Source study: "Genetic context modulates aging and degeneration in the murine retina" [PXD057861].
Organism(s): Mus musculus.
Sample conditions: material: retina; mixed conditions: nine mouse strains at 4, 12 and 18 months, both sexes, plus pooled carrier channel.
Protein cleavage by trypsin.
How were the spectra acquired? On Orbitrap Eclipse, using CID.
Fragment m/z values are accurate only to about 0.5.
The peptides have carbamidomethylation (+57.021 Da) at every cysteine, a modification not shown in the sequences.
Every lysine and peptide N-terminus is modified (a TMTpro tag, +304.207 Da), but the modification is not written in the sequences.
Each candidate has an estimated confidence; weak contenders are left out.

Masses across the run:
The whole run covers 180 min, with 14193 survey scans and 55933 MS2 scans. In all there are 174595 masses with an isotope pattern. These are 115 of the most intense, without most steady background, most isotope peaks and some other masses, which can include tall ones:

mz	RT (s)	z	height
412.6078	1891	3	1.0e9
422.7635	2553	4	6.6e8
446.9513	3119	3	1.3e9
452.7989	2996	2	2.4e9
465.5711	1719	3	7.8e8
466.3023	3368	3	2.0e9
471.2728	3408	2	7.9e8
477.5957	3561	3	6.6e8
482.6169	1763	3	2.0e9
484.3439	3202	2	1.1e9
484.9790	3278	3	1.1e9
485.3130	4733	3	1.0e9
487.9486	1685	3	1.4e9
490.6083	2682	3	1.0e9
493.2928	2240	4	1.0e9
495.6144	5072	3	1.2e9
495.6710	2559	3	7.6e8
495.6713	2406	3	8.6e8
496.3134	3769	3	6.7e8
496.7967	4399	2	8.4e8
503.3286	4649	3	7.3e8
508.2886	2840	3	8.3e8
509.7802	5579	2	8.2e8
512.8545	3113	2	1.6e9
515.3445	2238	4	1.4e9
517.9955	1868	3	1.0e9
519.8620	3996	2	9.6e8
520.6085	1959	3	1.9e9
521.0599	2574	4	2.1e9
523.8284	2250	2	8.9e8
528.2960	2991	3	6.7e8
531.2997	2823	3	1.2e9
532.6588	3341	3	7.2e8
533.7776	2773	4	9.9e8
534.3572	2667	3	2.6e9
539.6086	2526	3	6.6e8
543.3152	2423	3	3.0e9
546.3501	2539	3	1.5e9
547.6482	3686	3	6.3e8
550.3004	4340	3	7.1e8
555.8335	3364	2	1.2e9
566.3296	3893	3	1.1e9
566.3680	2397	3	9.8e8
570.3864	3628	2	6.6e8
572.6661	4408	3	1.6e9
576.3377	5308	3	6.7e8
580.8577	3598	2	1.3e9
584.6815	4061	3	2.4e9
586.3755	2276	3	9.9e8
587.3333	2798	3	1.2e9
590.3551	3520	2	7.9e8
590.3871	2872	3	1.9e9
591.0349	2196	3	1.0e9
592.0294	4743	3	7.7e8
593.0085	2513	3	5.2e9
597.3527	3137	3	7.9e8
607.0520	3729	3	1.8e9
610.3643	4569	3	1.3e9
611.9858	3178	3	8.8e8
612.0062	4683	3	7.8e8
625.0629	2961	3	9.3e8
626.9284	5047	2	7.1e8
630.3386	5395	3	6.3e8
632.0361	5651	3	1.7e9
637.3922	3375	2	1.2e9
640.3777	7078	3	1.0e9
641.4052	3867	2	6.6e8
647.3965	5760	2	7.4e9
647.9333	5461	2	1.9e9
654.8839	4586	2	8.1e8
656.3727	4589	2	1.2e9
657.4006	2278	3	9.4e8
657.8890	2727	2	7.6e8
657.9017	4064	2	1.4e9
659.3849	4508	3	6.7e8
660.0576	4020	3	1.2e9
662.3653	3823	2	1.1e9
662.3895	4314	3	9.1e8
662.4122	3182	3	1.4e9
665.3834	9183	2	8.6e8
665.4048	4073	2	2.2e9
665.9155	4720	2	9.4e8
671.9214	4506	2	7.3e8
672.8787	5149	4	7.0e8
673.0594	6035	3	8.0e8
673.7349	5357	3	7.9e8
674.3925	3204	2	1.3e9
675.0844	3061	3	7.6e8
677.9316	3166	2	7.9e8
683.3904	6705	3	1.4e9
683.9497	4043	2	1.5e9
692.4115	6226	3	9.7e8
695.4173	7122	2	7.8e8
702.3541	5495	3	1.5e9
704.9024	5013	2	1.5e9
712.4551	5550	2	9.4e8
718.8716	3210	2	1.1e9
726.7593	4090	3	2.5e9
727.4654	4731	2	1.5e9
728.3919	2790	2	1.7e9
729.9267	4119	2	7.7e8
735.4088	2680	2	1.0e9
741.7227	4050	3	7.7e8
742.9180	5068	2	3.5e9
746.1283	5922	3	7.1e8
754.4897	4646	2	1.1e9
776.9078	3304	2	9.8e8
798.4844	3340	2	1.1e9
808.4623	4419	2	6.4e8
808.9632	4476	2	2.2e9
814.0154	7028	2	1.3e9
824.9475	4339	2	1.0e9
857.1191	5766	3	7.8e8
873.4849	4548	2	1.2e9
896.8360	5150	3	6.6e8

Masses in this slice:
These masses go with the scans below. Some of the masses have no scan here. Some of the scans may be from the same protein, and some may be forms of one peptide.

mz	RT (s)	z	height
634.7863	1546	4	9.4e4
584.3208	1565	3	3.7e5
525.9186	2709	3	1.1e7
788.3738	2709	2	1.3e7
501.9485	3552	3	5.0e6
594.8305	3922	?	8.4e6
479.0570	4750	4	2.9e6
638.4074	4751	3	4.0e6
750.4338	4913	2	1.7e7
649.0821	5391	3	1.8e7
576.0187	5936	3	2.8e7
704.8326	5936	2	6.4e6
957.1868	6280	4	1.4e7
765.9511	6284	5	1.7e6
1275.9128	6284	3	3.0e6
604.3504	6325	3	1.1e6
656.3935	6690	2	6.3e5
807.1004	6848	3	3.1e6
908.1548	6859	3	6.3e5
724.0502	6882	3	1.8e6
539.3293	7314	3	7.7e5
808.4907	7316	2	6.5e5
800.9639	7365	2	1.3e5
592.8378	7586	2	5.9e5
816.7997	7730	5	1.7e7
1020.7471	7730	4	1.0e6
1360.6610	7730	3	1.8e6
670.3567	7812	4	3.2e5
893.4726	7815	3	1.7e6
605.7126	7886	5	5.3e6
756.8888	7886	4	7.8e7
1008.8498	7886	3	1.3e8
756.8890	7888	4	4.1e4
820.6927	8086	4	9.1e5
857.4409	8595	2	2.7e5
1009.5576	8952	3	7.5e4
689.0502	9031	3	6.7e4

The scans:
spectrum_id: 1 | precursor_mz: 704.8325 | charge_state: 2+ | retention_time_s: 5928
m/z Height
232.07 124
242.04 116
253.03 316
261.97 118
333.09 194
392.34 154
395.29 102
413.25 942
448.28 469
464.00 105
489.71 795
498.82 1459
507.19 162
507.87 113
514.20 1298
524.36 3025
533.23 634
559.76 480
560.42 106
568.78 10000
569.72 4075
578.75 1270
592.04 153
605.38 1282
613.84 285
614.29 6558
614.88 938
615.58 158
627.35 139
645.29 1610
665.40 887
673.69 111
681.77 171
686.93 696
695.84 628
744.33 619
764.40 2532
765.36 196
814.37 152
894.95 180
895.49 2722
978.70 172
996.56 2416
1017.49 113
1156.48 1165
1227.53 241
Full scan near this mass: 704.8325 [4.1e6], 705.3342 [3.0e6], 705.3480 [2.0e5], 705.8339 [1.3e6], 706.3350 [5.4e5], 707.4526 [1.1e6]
Sequence: SSWVMTCAY - 99%
Protein: Guanine nucleotide-binding protein G(I)/G(S)/G(T) subunit beta-1 (Gnb1, P62874) (or a close relative)
Matched peaks:
y2+ 253.03
y3+ 413.25
y4+ 514.20
y5+ 645.29
b3+ 665.40
parent-H2O++ 695.84
y6+ 744.33
b4+ 764.40
b4+ M+1 765.36
b5+ 895.49
b6+ 996.56
b7+ 1156.48
b8+ 1227.53

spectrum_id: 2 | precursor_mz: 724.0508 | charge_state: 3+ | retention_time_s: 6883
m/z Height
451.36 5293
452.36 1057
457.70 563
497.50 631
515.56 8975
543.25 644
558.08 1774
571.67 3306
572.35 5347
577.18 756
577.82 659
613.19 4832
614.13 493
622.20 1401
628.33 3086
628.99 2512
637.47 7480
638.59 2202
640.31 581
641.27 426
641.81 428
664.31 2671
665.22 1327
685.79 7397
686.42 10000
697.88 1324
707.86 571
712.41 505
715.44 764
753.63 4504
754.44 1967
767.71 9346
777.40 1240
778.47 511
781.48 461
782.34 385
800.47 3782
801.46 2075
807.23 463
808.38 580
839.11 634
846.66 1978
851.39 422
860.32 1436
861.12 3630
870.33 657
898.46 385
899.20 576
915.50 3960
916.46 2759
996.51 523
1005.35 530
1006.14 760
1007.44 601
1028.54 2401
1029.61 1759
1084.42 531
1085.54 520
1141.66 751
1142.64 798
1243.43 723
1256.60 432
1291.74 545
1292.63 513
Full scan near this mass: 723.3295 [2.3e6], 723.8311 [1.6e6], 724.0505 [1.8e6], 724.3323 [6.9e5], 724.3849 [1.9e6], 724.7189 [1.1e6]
Sequence: DEDLHDILDYWK - 99%
Protein: Protein ELFN1 (Elfn1, Q8C8T7) (or a close relative)
Matched peaks:
y1+ 451.36
y1+ M+1 452.36
b5++ 457.70
b6++ 515.56
y6++ or b7++ 571.67
b8++ 628.33
y7++ 628.99
y2+ 637.47
y2+ M+1 638.59
b3+ 664.31
b3+ M+1 665.22
b9++ 685.79
y9++ 753.63
b10++ 767.71
b4+ 777.40
b4+ M+1 778.47
y3+ 800.47
y3+ M+1 801.46
b11-H2O++ 851.39
b11++ 860.32
y4-NH3+ 898.46
y4+ 915.50
y4+ M+1 916.46
y5+ 1028.54
y5+ M+1 1029.61
y6+ 1141.66
b7+ 1142.64
y7+ 1256.60

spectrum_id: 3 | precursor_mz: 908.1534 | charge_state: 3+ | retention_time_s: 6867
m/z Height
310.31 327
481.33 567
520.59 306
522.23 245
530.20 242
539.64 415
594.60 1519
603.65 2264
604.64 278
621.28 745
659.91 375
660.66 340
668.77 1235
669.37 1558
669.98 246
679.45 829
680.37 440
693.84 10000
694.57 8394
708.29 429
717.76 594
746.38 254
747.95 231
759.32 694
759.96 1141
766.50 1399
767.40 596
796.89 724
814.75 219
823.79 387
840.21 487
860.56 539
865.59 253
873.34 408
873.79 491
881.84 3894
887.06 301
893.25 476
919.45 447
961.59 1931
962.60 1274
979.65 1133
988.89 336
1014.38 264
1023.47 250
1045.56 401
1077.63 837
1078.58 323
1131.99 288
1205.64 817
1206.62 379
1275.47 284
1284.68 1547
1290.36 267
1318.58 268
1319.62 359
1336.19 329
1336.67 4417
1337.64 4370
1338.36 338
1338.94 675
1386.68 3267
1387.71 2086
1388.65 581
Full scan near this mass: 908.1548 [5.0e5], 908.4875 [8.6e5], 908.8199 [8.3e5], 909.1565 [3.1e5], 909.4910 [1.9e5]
Sequence: AVASLNTPFMPPDPDVSPMK - 99%
Protein: Bifunctional epoxide hydrolase 2 (Ephx2, P34914)
Matched peaks:
b9++ 603.65
b10-H2O++ 659.91
b10++ 668.77
y3+ 679.45
y3+ M+1 680.37
y10++ 693.84
b5+ 746.38
y11++ 759.32
y4+ 766.50
y4+ M+1 767.40
b6+ 860.56
y5+ 865.59
y13++ 881.84
b7+ 961.59
y16++ 1045.56
y7+ 1077.63
y7+ M+1 1078.58
b9+ 1205.64
b9+ M+1 1206.62
b10+ 1336.67
b10+ M+1 1337.64
y10+ 1386.68
y10+ M+1 1387.71

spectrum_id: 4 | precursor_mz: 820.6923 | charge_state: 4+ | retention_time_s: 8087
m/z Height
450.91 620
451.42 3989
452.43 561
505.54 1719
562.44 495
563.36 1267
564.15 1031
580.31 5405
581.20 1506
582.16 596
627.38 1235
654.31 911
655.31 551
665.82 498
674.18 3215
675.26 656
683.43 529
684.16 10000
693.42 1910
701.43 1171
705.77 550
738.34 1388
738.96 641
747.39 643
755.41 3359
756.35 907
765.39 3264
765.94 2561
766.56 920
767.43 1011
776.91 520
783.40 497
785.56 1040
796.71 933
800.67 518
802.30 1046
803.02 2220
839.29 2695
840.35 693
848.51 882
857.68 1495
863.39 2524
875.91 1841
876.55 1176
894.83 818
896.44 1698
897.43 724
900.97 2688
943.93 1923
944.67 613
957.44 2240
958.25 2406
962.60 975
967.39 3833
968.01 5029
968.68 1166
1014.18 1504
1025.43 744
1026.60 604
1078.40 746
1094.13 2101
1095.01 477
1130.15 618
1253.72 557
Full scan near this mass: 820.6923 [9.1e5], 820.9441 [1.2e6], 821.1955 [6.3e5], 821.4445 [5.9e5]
Sequence: SIPVFNYQLYFQEPGVAEAELEK - 99%
Protein: Bifunctional epoxide hydrolase 2 (Ephx2, P34914)
Matched peaks:
y1+ 451.42
y1+ M+1 452.43
b2+ 505.54
y2-H2O+ 562.44
y2-NH3+ or b7++ 563.36
y2+ 580.31
y2+ M+1 581.20
y10++ 674.18
b4-H2O+ 683.43
b9++ 684.16
y3+ 693.42
b4+ 701.43
y11++ 738.34
y12++ 802.30
b11++ 839.29
b5+ 848.51
y13++ 875.91
b6-H2O+ 944.67
y14++ 957.44
b6+ 962.60
b13++ 967.39
y15++ 1014.18
y16++ 1078.40
b16++ 1094.13
b8+ 1253.72

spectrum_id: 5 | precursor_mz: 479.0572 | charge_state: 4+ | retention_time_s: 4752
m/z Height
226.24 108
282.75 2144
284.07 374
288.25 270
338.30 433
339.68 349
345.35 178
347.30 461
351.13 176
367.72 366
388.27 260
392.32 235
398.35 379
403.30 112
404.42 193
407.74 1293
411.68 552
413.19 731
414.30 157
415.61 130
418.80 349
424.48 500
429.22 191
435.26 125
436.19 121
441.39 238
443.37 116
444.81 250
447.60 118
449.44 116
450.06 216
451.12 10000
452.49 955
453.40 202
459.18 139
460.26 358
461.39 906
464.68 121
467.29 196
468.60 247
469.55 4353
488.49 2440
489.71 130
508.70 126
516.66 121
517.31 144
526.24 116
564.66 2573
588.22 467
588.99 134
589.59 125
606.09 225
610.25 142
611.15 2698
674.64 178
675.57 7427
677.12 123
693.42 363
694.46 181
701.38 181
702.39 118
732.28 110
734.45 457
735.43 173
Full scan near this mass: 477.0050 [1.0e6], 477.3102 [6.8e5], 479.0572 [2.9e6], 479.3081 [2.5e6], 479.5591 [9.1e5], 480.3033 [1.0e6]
Sequence: VKTPWELK - 95%
Protein: ATP synthase F(0) complex subunit 8 (Mtatp8, P03930)
Matched peaks:
y2++ 282.75
b2++ 418.80
y1+ 451.12
b3++ 469.55
y2+ 564.66
b5++ 611.15
b6++ 675.57
y3+ 693.42
y3+ M+1 694.46

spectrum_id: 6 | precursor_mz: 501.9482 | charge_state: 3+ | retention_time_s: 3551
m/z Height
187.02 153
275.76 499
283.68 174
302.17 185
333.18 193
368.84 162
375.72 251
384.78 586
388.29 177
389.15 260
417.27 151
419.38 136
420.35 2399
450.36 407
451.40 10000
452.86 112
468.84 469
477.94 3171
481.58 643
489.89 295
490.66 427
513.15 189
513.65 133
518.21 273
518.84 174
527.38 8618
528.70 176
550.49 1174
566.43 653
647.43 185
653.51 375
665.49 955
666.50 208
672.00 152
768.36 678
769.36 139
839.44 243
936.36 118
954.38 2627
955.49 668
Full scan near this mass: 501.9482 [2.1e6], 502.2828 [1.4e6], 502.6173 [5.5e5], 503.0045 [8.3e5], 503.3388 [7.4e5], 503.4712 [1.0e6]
Sequence: GGFSDADVK - 99%
Protein: Thyroid hormone receptor-associated protein 3 (Thrap3, Q569Z6)
Matched peaks:
y2++ 275.76
b5-H2O++ 375.72
b5++ 384.78
b6++ 420.35
y1+ 451.40
b7-H2O++ 468.84
b7++ 477.94
b8++ 527.38
y2+ 550.49
b3+ 566.43
b4+ 653.51
y3+ 665.49
y3+ M+1 666.50
b5+ 768.36
b5+ M+1 769.36
b6+ 839.44
b7+ 954.38
b7+ M+1 955.49

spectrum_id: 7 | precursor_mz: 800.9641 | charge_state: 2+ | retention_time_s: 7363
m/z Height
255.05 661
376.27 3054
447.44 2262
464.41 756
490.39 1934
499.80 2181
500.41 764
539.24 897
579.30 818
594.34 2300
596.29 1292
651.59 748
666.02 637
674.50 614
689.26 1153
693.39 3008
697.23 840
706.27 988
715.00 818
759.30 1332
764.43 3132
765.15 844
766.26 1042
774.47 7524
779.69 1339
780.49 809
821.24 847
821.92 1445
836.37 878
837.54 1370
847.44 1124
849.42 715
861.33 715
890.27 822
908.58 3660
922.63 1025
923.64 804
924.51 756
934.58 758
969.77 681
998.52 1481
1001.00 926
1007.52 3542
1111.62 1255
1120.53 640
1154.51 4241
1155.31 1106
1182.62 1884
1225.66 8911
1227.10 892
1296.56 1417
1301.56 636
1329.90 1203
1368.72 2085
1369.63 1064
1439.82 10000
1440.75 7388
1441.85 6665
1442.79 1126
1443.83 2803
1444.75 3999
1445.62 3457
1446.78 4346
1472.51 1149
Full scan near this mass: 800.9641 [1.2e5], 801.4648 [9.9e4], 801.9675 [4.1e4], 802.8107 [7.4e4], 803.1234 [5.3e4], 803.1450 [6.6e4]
Sequence: AAFVAYALAFPR - 99%
Protein: Nicotinate phosphoribosyltransferase (Naprt, Q8CC86)
Matched peaks:
y2-NH3+ 255.05
b1+ 376.27
y4+ 490.39
b3+ 594.34
y6+ 674.50
b4+ 693.39
b5+ 764.43
y7+ 837.54
y8+ 908.58
b7+ 998.52
y9+ 1007.52
b8+ 1111.62
y10+ 1154.51
y10+ M+1 1155.31
b9+ 1182.62
y11+ 1225.66

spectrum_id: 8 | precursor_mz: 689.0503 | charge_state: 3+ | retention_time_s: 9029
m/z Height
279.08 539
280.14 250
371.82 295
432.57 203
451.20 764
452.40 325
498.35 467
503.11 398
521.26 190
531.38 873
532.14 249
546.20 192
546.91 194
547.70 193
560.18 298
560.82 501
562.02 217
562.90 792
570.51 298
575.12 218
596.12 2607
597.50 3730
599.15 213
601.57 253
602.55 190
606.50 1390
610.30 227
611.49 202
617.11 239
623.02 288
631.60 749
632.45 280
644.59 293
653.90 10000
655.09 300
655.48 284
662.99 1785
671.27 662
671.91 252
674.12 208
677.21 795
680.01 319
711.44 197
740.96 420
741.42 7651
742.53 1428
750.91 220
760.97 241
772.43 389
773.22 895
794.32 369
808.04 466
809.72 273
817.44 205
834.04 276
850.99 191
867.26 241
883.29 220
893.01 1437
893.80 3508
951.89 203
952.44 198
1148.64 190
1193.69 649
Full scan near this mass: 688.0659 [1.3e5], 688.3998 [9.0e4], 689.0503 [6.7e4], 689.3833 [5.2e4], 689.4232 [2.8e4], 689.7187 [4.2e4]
Sequence: FVSILMESIPLPDRGS - 90%
Protein: Purine nucleoside phosphorylase (Pnp, P23492)
Matched peaks:
y5+ 531.38
b8-H2O++ 597.50
y11++ 601.57
b8++ 606.50
b9-H2O++ 653.90
b9++ 662.99
y7+ 741.42
y7+ M+1 742.53
b8-H2O+ 1193.69

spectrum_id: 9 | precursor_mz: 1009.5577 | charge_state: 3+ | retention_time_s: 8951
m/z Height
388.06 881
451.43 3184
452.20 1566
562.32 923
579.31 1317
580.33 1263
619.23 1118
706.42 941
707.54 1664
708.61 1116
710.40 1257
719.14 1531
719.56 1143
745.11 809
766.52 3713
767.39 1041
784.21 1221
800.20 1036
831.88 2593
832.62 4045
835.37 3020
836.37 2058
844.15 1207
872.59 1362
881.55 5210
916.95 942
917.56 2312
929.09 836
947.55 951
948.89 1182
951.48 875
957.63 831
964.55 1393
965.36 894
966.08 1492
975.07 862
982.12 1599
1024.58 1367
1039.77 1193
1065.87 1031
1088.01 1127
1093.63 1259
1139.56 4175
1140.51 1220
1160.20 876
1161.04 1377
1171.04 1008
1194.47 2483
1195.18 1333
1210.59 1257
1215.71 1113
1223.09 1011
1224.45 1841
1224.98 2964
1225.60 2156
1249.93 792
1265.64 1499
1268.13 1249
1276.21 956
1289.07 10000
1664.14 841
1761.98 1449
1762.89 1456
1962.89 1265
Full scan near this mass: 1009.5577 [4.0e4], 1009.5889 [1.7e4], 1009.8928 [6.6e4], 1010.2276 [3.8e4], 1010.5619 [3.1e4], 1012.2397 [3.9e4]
Sequence: TDVVTGFDPLSLLVAETEQQQK - 99%
Protein: DENN domain containing 4A (Dennd4a, E9Q8V6)
Matched peaks:
y1+ 451.43
y2-NH3+ 562.32
y2+ 579.31
y3+ 707.54
b11++ 719.14
b12-H2O++ 766.52
b13++ 831.88
y4+ 835.37
y4+ M+1 836.37
b14-H2O++ 872.59
b14++ 881.55
b15++ 916.95
y5-NH3+ 947.55
y5+ 964.55
y5+ M+1 965.36
b7+ 1024.58
b8+ 1139.56
b8+ M+1 1140.51
b19++ 1161.04
y7+ 1194.47
y19-H2O++ 1195.18
b20-H2O++ 1215.71
b20++ 1224.98
y8+ 1265.64
b21++ 1289.07
b14+ 1761.98
b14+ M+1 1762.89

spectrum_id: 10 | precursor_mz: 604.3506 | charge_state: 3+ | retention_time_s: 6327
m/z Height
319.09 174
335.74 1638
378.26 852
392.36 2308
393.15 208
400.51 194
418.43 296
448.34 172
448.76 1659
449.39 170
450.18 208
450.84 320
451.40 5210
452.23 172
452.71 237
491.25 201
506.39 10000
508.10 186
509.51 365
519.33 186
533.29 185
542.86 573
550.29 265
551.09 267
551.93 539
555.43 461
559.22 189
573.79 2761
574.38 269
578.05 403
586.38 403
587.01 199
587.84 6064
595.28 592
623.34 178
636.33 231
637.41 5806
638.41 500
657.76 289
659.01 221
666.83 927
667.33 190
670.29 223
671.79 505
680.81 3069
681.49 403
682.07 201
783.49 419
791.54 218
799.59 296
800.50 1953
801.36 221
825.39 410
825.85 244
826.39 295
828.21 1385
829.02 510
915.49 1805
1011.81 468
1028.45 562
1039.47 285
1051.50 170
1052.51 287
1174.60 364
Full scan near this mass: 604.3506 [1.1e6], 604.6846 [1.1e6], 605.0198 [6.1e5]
Relative to scan 2, the neutral mass is about 359.10 Da lighter. Shared peaks include that scan's y1+, y2+, y3+ and y4+. Shifted by that mass, divided by the ion's charge: that scan's b4+ to 418.43 (b1+ here), b6++ to 335.74 (b3++ here), b8++ to 448.76 (b5++ here), b9++ to 506.39 (b6++ here), b10++ to 587.84 (b7++ here).
Sequence: LHDILDYWK - 99%
Protein: Protein ELFN1 (Elfn1, Q8C8T7) (or a close relative)
Matched peaks:
b3++ 335.74
b4++ 392.36
b1+ 418.43
b5++ 448.76
y1+ 451.40
y1+ M+1 452.23
b6++ 506.39
b2+ 555.43
b7++ 587.84
y2+ 637.41
y2+ M+1 638.41
b8++ 680.81
y3+ 800.50
y3+ M+1 801.36
y4+ 915.49
b7+ 1174.60

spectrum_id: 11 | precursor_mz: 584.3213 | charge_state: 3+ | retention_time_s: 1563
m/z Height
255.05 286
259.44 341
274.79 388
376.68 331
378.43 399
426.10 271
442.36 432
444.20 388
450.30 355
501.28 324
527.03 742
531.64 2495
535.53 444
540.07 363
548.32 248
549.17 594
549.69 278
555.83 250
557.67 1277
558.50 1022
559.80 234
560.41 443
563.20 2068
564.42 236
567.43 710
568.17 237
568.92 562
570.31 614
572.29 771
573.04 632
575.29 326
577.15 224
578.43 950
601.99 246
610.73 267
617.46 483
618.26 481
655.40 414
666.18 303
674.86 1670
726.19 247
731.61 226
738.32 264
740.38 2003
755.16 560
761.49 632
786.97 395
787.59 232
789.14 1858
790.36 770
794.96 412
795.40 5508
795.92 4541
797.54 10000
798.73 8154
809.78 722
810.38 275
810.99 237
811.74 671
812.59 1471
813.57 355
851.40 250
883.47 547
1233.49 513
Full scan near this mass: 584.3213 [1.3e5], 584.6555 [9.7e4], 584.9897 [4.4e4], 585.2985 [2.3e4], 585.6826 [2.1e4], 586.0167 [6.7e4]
Sequence: GRPGPVAGHSQMPR - 99%
Protein: Protein transport protein Sec31A (Sec31a, Q3UPL0)
Matched peaks:
y8++ 442.36
y4+ or y10-H2O++ 531.64
y11++ 568.92
parent-H2O+++ 578.43
y12++ 617.46
b11++ 674.86
b12++ 740.38
b13++ 789.14
y7+ 812.59
y7+ M+1 813.57
y8+ 883.47

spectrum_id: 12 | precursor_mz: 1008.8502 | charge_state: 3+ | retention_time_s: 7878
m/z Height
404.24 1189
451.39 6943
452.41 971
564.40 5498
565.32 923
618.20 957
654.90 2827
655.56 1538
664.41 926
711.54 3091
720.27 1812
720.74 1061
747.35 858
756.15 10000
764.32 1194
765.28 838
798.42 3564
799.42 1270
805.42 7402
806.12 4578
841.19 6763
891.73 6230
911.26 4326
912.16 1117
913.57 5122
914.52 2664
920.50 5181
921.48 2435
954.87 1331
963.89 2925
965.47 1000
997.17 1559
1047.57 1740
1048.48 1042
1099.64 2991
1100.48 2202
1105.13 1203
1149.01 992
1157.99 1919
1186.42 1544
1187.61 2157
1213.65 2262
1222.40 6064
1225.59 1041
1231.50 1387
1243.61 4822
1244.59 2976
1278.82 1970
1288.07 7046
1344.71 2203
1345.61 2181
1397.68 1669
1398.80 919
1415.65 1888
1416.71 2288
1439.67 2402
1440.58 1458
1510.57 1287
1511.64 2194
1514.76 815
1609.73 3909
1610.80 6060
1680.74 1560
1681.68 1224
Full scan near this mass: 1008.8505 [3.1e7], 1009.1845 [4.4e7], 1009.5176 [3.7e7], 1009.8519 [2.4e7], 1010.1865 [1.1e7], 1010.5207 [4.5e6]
Sequence: VSCLGVTDDGMAVATGSWDSFLK - 99%
Protein: Guanine nucleotide-binding protein G(I)/G(S)/G(T) subunit beta-1 (Gnb1, P62874) (or a close relative)
Matched peaks:
b1+ 404.24
y1+ 451.39
y1+ M+1 452.41
y2+ 564.40
y2+ M+1 565.32
y3+ 711.54
b11++ 720.27
b12++ 756.15
b4+ 764.32
y4+ 798.42
y4+ M+1 799.42
b13++ 805.42
b14++ 841.19
b15++ 891.73
y5+ 913.57
y5+ M+1 914.52
b6+ 920.50
b6+ M+1 921.48
b17++ 963.89
b18-H2O++ 1047.57
y6+ 1099.64
y6+ M+1 1100.48
b19-H2O++ 1105.13
b20++ 1157.99
y20++ 1187.61
y8-H2O+ 1225.59
b21++ 1231.50
y8+ 1243.61
y8+ M+1 1244.59
b22-H2O++ 1278.82
b22++ 1288.07
y9+ 1344.71
y9+ M+1 1345.61
y10-H2O+ 1397.68
y10-H2O+ M+1 1398.80
y10+ 1415.65
b11+ 1439.67
b11+ M+1 1440.58
b12+ 1510.57
y11+ 1514.76
b13+ 1609.73
b14+ 1680.74
b14+ M+1 1681.68

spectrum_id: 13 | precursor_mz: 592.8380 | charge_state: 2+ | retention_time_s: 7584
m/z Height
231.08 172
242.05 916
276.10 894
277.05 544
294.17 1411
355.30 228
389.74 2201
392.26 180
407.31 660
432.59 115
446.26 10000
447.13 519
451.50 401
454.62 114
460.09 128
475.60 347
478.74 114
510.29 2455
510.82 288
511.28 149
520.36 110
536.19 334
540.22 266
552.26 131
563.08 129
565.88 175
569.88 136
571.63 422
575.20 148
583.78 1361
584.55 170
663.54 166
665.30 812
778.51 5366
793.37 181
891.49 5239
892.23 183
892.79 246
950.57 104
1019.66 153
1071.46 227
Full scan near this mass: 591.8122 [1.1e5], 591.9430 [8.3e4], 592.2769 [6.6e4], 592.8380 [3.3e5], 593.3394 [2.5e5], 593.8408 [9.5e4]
Sequence: SCLLLQF - 99%
Protein: Ras-related protein Rab-2A (Rab2a, P53994) (or a close relative)
Matched peaks:
y2-H2O+ 276.10
y2+ 294.17
y3+ 407.31
parent-H2O++ 583.78
b3+ 665.30
b4+ 778.51
b5+ 891.49

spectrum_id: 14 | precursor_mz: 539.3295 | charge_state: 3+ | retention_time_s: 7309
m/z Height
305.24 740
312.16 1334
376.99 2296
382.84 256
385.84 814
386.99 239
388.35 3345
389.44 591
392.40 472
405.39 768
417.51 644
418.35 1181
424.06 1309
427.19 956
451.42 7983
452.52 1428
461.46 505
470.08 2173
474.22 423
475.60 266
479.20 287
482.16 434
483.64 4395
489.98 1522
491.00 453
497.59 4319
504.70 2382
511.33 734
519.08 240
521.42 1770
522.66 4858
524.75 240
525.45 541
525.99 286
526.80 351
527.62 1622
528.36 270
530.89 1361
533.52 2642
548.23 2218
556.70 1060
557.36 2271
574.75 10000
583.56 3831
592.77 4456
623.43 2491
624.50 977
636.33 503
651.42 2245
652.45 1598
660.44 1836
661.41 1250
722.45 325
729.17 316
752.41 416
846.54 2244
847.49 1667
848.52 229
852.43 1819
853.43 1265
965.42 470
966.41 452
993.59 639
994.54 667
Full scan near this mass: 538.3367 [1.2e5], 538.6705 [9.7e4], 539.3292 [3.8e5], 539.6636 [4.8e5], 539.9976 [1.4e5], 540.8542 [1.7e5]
Sequence: IIEWFTAK - 99%
Protein: Ectonucleotide pyrophosphatase/phosphodiesterase family member 5 (Enpp5, Q9EQG7)
Matched peaks:
y4++ 385.84
b1+ 418.35
b4++ 424.06
y1+ 451.42
y1+ M+1 452.52
b5++ 497.59
parent-H2O+++ 533.52
b7++ 583.56
y3+ 623.43
y3+ M+1 624.50
b3+ 660.44
b4+ 846.54
b5+ 993.59

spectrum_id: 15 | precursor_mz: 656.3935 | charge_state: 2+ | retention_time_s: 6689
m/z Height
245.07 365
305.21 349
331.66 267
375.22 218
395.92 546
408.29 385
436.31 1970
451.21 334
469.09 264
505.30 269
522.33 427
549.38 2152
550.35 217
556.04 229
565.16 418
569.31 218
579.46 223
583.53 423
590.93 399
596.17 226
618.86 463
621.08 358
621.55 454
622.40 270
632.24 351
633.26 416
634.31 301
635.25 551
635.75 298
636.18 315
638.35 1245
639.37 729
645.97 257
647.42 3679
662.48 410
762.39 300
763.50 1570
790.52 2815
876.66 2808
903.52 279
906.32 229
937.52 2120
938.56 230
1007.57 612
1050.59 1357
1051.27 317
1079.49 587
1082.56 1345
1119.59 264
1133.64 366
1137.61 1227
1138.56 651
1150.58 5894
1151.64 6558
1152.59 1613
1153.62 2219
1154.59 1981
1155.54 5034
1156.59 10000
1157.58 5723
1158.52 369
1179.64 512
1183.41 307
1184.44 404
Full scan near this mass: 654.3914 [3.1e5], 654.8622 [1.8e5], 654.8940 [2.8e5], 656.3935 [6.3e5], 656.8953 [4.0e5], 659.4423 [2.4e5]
Sequence: MILQFISR - 99%
Protein: Dynamin-2 (Dnm2, P39054)
Matched peaks:
y2-NH3+ 245.07
y3+ 375.22
a1+ 408.29
b1+ 436.31
y4-NH3+ 505.30
y4+ 522.33
b2+ 549.38
b2+ M+1 550.35
parent-H2O++ 647.42
b3+ 662.48
y6+ 763.50
b4+ 790.52
y7+ 876.66
b5+ 937.52
b5+ M+1 938.56
b6+ 1050.59
b7-H2O+ 1119.59
b7+ 1137.61
b7+ M+1 1138.56

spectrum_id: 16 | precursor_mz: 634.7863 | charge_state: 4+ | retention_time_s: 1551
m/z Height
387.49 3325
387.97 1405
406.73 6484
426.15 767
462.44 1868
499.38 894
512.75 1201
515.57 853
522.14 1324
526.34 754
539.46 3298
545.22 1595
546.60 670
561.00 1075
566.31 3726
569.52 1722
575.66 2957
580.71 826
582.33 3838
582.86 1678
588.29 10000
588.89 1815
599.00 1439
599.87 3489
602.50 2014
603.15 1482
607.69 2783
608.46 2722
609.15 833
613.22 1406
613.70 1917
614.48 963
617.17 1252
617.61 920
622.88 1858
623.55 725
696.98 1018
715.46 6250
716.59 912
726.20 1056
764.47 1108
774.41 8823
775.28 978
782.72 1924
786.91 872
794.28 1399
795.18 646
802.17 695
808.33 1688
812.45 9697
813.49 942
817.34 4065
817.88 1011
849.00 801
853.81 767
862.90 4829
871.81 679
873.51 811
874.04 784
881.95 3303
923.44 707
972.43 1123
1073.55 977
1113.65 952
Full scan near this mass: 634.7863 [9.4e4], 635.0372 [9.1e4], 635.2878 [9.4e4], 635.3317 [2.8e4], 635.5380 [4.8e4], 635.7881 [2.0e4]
Sequence: GHCDPHTGHCTCPPGLSGER - 99%
Protein: Laminin subunit alpha-5 (Lama5, Q61001)
Matched peaks:
b4++ 387.97
y8++ 406.73
b2+ 499.38
y16+++ 588.29
y11++ 617.17
y7+ 715.46
y7+ M+1 716.59
b4+ 774.41
b4+ M+1 775.28
y8+ 812.45
y8+ M+1 813.49
b12-H2O++ 853.81
b12++ 862.90
y16++ 881.95
y9+ 972.43
y10+ 1073.55

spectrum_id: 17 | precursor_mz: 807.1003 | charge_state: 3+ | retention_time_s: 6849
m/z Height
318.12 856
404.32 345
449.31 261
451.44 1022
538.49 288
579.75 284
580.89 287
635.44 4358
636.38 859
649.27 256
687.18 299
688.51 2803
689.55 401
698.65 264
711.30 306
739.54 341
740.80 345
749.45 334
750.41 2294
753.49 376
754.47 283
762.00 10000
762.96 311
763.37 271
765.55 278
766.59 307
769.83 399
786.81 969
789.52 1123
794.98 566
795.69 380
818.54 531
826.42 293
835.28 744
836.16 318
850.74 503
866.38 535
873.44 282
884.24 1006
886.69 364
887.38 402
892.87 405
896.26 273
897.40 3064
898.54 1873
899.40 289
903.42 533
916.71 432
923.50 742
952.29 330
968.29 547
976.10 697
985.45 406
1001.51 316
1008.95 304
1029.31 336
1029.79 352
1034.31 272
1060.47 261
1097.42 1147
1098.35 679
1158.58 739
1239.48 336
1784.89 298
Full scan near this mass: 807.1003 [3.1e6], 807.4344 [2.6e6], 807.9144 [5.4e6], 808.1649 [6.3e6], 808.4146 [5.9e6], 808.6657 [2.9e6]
Sequence: VNGLPIMESNYFDPSK - 99%
Protein: NADH dehydrogenase [ubiquinone] 1 beta subcomplex subunit 11, mitochondrial (Ndufb11, O09111)
Matched peaks:
y3++ 318.12
b1+ 404.32
y5++ 449.31
y1+ 451.44
y2+ 538.49
b8++ 579.75
y3+ 635.44
y3+ M+1 636.38
b4+ 688.51
b4+ M+1 689.55
y4+ 750.41
b12-H2O++ 826.42
y12++ 866.38
b13-H2O++ 884.24
b13++ 892.87
y5+ 897.40
b15-H2O++ 976.10
b7+ 1029.79
y6+ 1060.47
b8+ 1158.58
b13+ 1784.89

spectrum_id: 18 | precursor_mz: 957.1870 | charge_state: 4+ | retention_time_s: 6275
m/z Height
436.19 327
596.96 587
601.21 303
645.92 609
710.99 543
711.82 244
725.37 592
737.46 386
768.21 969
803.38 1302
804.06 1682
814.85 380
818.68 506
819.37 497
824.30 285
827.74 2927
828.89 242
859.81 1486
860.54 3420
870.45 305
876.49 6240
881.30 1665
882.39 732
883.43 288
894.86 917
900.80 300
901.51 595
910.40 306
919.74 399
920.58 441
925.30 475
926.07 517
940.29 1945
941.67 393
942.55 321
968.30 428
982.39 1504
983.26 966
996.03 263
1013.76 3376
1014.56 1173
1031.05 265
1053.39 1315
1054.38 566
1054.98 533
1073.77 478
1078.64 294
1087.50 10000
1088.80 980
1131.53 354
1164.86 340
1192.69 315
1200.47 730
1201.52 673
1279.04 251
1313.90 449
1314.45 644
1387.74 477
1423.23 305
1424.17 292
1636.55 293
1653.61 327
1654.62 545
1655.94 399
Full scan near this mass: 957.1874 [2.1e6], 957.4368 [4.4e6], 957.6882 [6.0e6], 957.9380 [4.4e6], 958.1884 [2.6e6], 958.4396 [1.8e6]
Sequence: QTFTGHESDINAICFFPNGNAFATGSDDATCR - 99%
Protein: Guanine nucleotide-binding protein G(I)/G(S)/G(T) subunit beta-1 (Gnb1, P62874)
Matched peaks:
y3+ 436.19
b8++ 596.96
b10++ 710.99
y6+ 737.46
b11++ 768.21
b12++ 803.38
y7+ 824.30
y16++ 827.74
b13++ 859.81
y8+ 881.30
y8+ M+1 882.39
y17++ 900.80
b14++ 940.29
y9+ 982.39
y9+ M+1 983.26
b15++ 1013.76
y10+ 1053.39
b16++ or b7-H2O+ 1087.50
y11+ 1200.47
y11+ M+1 1201.52
y16+ 1653.61

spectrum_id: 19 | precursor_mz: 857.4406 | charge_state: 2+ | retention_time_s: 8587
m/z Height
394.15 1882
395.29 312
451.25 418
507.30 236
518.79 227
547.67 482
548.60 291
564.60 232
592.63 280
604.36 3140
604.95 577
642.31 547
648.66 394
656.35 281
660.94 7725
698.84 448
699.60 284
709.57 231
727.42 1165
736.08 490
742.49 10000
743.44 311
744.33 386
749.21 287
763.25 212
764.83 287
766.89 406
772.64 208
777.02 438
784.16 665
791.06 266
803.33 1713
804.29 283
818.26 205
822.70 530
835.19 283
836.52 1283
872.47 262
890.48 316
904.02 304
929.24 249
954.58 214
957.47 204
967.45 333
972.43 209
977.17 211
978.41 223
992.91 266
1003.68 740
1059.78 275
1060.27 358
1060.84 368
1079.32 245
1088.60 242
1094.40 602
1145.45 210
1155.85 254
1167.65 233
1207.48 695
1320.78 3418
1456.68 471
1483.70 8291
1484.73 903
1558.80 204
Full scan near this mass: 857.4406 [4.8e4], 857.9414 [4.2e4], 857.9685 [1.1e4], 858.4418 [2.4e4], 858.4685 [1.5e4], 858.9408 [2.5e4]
Sequence: YSTFSGFLLYPD - 50%; alternatively YSTFSGFIIYPD - 50%
Protein: Complement C1q-like protein 2 (C1ql2, Q8CFR0) (or a close relative)
Matched peaks for the first candidate:
y3+ 394.15
y3+ M+1 395.29
y4+ 507.30
b3+ 656.35
b4+ 803.33
b4+ M+1 804.29
b5-H2O+ 872.47
b5+ 890.48
b7+ 1094.40
b8+ 1207.48
b9+ 1320.78
b10+ 1483.70
b10+ M+1 1484.73

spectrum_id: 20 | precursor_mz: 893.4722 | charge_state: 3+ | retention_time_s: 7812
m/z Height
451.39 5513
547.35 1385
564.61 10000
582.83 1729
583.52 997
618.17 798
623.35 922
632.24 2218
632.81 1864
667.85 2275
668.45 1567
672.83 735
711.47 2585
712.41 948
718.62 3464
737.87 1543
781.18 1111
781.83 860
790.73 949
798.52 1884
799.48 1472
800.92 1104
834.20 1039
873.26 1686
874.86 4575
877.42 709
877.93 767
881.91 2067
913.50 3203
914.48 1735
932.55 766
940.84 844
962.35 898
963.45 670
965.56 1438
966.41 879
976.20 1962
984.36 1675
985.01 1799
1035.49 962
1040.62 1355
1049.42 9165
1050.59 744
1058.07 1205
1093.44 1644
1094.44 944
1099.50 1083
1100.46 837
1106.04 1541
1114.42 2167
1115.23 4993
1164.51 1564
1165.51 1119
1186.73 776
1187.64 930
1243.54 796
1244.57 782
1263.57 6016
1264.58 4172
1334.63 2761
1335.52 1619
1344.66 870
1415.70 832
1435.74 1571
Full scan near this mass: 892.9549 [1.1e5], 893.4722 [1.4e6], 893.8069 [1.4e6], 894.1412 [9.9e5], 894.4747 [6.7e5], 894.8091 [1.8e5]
Against scan 12, this peptide measures about 346.13 Da lighter. Recurring here: that scan's y2+, y3+, y4+, y5+, y6+, y8+, y9+ and y10+. Shifted by that mass, divided by the ion's charge: that scan's b11+ to 1093.44 (b8+ here), b12+ to 1164.51 (b9+ here), b13+ to 1263.57 (b10+ here), b13++ to 632.24 (b10++ here), b14+ to 1334.63 (b11+ here).
Sequence: LGVTDDGMAVATGSWDSFLK - 99%
Protein: Guanine nucleotide-binding protein G(I)/G(S)/G(T) subunit beta-1 (Gnb1, P62874) (or a close relative)
Matched peaks:
y1+ 451.39
y2-NH3+ or b8++ 547.35
y2+ 564.61
b10-H2O++ 623.35
b10++ 632.24
b11++ 667.85
y9++ 672.83
y3+ 711.47
y3+ M+1 712.41
b12++ 718.62
b13-H2O++ 737.87
y4+ 798.52
a6+ 877.42
y5+ 913.50
y5+ M+1 914.48
b16++ 940.84
b7+ 962.35
b7+ M+1 963.45
b17++ 984.36
b18++ 1058.07
b8+ 1093.44
b8+ M+1 1094.44
y6+ 1099.50
y6+ M+1 1100.46
b19++ 1114.42
b9+ 1164.51
b9+ M+1 1165.51
y7+ 1186.73
y8+ 1243.54
y8+ M+1 1244.57
b10+ 1263.57
b10+ M+1 1264.58
b11+ 1334.63
b11+ M+1 1335.52
y9+ 1344.66
y10+ 1415.70
b12+ 1435.74

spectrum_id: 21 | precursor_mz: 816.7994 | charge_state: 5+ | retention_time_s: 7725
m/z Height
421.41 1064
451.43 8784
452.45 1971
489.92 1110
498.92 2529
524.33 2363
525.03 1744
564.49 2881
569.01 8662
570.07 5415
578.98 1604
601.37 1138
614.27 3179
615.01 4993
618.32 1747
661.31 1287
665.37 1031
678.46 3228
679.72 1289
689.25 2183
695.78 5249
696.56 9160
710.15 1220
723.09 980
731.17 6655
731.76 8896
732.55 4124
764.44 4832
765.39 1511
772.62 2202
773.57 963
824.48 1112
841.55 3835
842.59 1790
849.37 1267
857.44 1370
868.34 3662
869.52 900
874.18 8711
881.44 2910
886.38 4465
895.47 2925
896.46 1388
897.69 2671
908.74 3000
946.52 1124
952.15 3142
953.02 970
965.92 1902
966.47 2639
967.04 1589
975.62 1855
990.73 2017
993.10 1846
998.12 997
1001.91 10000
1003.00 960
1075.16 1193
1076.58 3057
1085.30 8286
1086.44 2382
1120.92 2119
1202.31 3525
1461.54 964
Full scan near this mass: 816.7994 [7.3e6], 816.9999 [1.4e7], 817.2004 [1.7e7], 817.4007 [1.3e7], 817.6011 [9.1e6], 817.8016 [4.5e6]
Against scan 1, the neutral mass is about 2671.31 Da heavier. Shared peaks include that scan's b3+, b4+ and b5+.
Sequence: SSWVMTCAYAPSGNYVACGGLDNICSIYNLK - 90%
Protein: Guanine nucleotide-binding protein G(I)/G(S)/G(T) subunit beta-1 (Gnb1, P62874) (or a close relative)
Matched peaks:
y4++ 421.41
y1+ 451.43
y1+ M+1 452.45
b6++ 498.92
y2+ 564.49
b7++ 578.98
y7++ 601.37
b3+ 665.37
y3+ 678.46
b4+ 764.44
b4+ M+1 765.39
y10++ 772.62
y4-NH3+ 824.48
y4+ 841.55
y4+ M+1 842.59
y12++ 857.44
b5+ 895.47
b5+ M+1 896.46
b15++ 990.73
y15++ 1001.91

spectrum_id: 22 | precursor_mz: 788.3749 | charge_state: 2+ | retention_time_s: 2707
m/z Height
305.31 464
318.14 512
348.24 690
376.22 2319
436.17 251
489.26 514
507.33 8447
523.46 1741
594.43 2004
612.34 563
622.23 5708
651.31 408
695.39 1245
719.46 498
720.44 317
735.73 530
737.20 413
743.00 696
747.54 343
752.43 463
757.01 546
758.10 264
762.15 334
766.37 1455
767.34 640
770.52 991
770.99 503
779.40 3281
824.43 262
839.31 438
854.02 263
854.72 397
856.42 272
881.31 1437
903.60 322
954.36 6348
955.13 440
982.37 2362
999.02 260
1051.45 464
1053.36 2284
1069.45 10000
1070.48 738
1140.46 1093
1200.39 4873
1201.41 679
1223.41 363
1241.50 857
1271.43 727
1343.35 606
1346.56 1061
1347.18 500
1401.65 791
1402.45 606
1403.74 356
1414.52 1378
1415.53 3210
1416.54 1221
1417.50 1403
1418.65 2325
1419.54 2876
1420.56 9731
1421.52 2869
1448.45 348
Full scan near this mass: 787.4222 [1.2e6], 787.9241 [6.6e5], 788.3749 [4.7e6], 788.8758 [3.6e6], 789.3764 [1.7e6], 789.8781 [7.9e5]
Relative to scan 18, this peptide measures about 2249.98 Da lighter. Shared peaks include scan 18's y3+, y6+, y7+, y8+, y9+, y10+ and y11+.
Sequence: AFATGSDDATCR - 99%
Protein: Guanine nucleotide-binding protein G(I)/G(S)/G(T) subunit beta-1 (Gnb1, P62874) (or a close relative)
Matched peaks:
y2-NH3+ 318.14
a1+ 348.24
b1+ 376.22
y3+ 436.17
y4-H2O+ 489.26
y4+ 507.33
b2+ 523.46
b3+ 594.43
y5+ 622.23
b4+ 695.39
y6+ 737.20
b5+ 752.43
parent-H2O++ 779.40
y7+ 824.43
b6+ 839.31
y8+ 881.31
b7+ 954.36
y9+ 982.37
b8-H2O+ 1051.45
y10+ 1053.36
b8+ 1069.45
b8+ M+1 1070.48
b9+ 1140.46
y11+ 1200.39
y11+ M+1 1201.41
b10+ 1241.50
b11+ 1401.65
b11+ M+1 1402.45

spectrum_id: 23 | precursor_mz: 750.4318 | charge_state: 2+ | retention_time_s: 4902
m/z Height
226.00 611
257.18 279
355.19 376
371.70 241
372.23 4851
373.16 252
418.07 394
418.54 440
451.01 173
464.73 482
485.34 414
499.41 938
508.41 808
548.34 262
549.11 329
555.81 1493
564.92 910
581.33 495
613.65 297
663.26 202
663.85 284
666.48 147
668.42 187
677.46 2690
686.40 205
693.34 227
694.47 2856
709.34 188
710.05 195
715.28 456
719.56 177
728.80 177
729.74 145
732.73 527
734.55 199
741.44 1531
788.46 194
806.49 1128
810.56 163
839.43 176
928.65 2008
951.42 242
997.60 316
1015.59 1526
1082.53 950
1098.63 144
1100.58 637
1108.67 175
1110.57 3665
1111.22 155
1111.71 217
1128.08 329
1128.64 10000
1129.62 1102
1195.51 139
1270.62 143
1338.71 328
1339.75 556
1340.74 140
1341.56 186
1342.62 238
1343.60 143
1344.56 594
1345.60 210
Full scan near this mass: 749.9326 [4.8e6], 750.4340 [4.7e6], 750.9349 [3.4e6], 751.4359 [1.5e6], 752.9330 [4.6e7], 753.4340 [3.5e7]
Sequence: IYLPHSLPQQ - 99%
Protein: ATP synthase F(0) complex subunit 8 (Mtatp8, P03930)
Matched peaks:
y2-H2O+ 257.18
y3+ 372.23
y3+ M+1 373.16
b1+ 418.54
y4+ 485.34
b6-H2O++ 499.41
b6++ 508.41
b7++ 564.92
b2+ 581.33
b9++ or b3-NH3+ 677.46
b3+ 694.47
parent-H2O++ 741.44
y7+ 806.49
b5+ 928.65
b6-H2O+ 997.60
b6+ 1015.59
y9+ 1082.53
b7-H2O+ 1110.57
b7+ 1128.64
b7+ M+1 1129.62

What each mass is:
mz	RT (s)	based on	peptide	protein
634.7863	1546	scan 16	GHCDPHTGHCTCPPGLSGER	Lama5
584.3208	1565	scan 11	GRPGPVAGHSQMPR	Sec31a
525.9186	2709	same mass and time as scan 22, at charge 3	AFATGSDDATCR	Gnb1 (or a close relative)
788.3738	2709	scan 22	AFATGSDDATCR	Gnb1 (or a close relative)
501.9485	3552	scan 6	GGFSDADVK	Thrap3
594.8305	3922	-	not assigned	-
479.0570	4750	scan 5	VKTPWELK	Mtatp8
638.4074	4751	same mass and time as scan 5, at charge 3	VKTPWELK	Mtatp8
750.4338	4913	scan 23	IYLPHSLPQQ	Mtatp8
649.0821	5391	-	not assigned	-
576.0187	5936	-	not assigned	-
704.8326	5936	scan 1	SSWVMTCAY	Gnb1 (or a close relative)
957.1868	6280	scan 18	QTFTGHESDINAICFFPNGNAFATGSDDATCR	Gnb1
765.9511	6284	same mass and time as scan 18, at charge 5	QTFTGHESDINAICFFPNGNAFATGSDDATCR	Gnb1
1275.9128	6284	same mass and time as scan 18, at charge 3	QTFTGHESDINAICFFPNGNAFATGSDDATCR	Gnb1
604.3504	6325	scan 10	LHDILDYWK	Elfn1 (or a close relative)
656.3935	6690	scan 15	MILQFISR	Dnm2
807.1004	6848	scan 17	VNGLPIMESNYFDPSK	Ndufb11
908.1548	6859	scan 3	AVASLNTPFMPPDPDVSPMK	Ephx2
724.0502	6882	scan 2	DEDLHDILDYWK	Elfn1 (or a close relative)
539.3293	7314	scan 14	IIEWFTAK	Enpp5
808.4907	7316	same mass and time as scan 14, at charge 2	IIEWFTAK	Enpp5
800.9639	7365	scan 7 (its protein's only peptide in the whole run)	AAFVAYALAFPR	Naprt (rests on one peptide)
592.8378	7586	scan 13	SCLLLQF	Rab2a (or a close relative)
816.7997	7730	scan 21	SSWVMTCAYAPSGNYVACGGLDNICSIYNLK	Gnb1 (or a close relative)
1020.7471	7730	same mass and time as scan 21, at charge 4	SSWVMTCAYAPSGNYVACGGLDNICSIYNLK	Gnb1 (or a close relative)
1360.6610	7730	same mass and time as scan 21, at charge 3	SSWVMTCAYAPSGNYVACGGLDNICSIYNLK	Gnb1 (or a close relative)
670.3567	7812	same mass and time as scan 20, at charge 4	LGVTDDGMAVATGSWDSFLK	Gnb1 (or a close relative)
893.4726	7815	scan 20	LGVTDDGMAVATGSWDSFLK	Gnb1 (or a close relative)
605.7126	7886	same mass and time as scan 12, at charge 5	VSCLGVTDDGMAVATGSWDSFLK	Gnb1 (or a close relative)
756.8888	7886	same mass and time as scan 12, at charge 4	VSCLGVTDDGMAVATGSWDSFLK	Gnb1 (or a close relative)
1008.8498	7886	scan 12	VSCLGVTDDGMAVATGSWDSFLK	Gnb1 (or a close relative)
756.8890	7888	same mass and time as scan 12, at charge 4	VSCLGVTDDGMAVATGSWDSFLK	Gnb1 (or a close relative)
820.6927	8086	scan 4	SIPVFNYQLYFQEPGVAEAELEK	Ephx2
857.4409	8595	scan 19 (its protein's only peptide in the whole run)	YSTFSGFLLYPD (I or L uncertain)	C1ql2 (or a close relative) (rests on one peptide)
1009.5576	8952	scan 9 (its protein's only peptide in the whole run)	TDVVTGFDPLSLLVAETEQQQK	Dennd4a (rests on one peptide)
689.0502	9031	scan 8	FVSILMESIPLPDRGS	Pnp

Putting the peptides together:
- Scans 1, 12, 18, 20, 21 and 22: 6 peptides of Guanine nucleotide-binding protein G(I)/G(S)/G(T) subunit beta-1 (Gnb1, P62874). These scans cover residues 97-127, 220-251 and 315-337 of its 340 residues. 5 of the peptides could also come from a close relative.
- Scans 2 and 10: 2 peptides of Protein ELFN1 (Elfn1, Q8C8T7). These scans cover residues 809-820 of its 828 residues. Each could also come from a close relative.
- Scans 3 and 4: 2 peptides of Bifunctional epoxide hydrolase 2 (Ephx2, P34914). These scans cover residues 352-371 and 375-397 of its 554 residues.
- Scans 5 and 23: 2 peptides of ATP synthase F(0) complex subunit 8 (Mtatp8, P03930). These scans cover residues 47-54 and 58-67 of its 67 residues.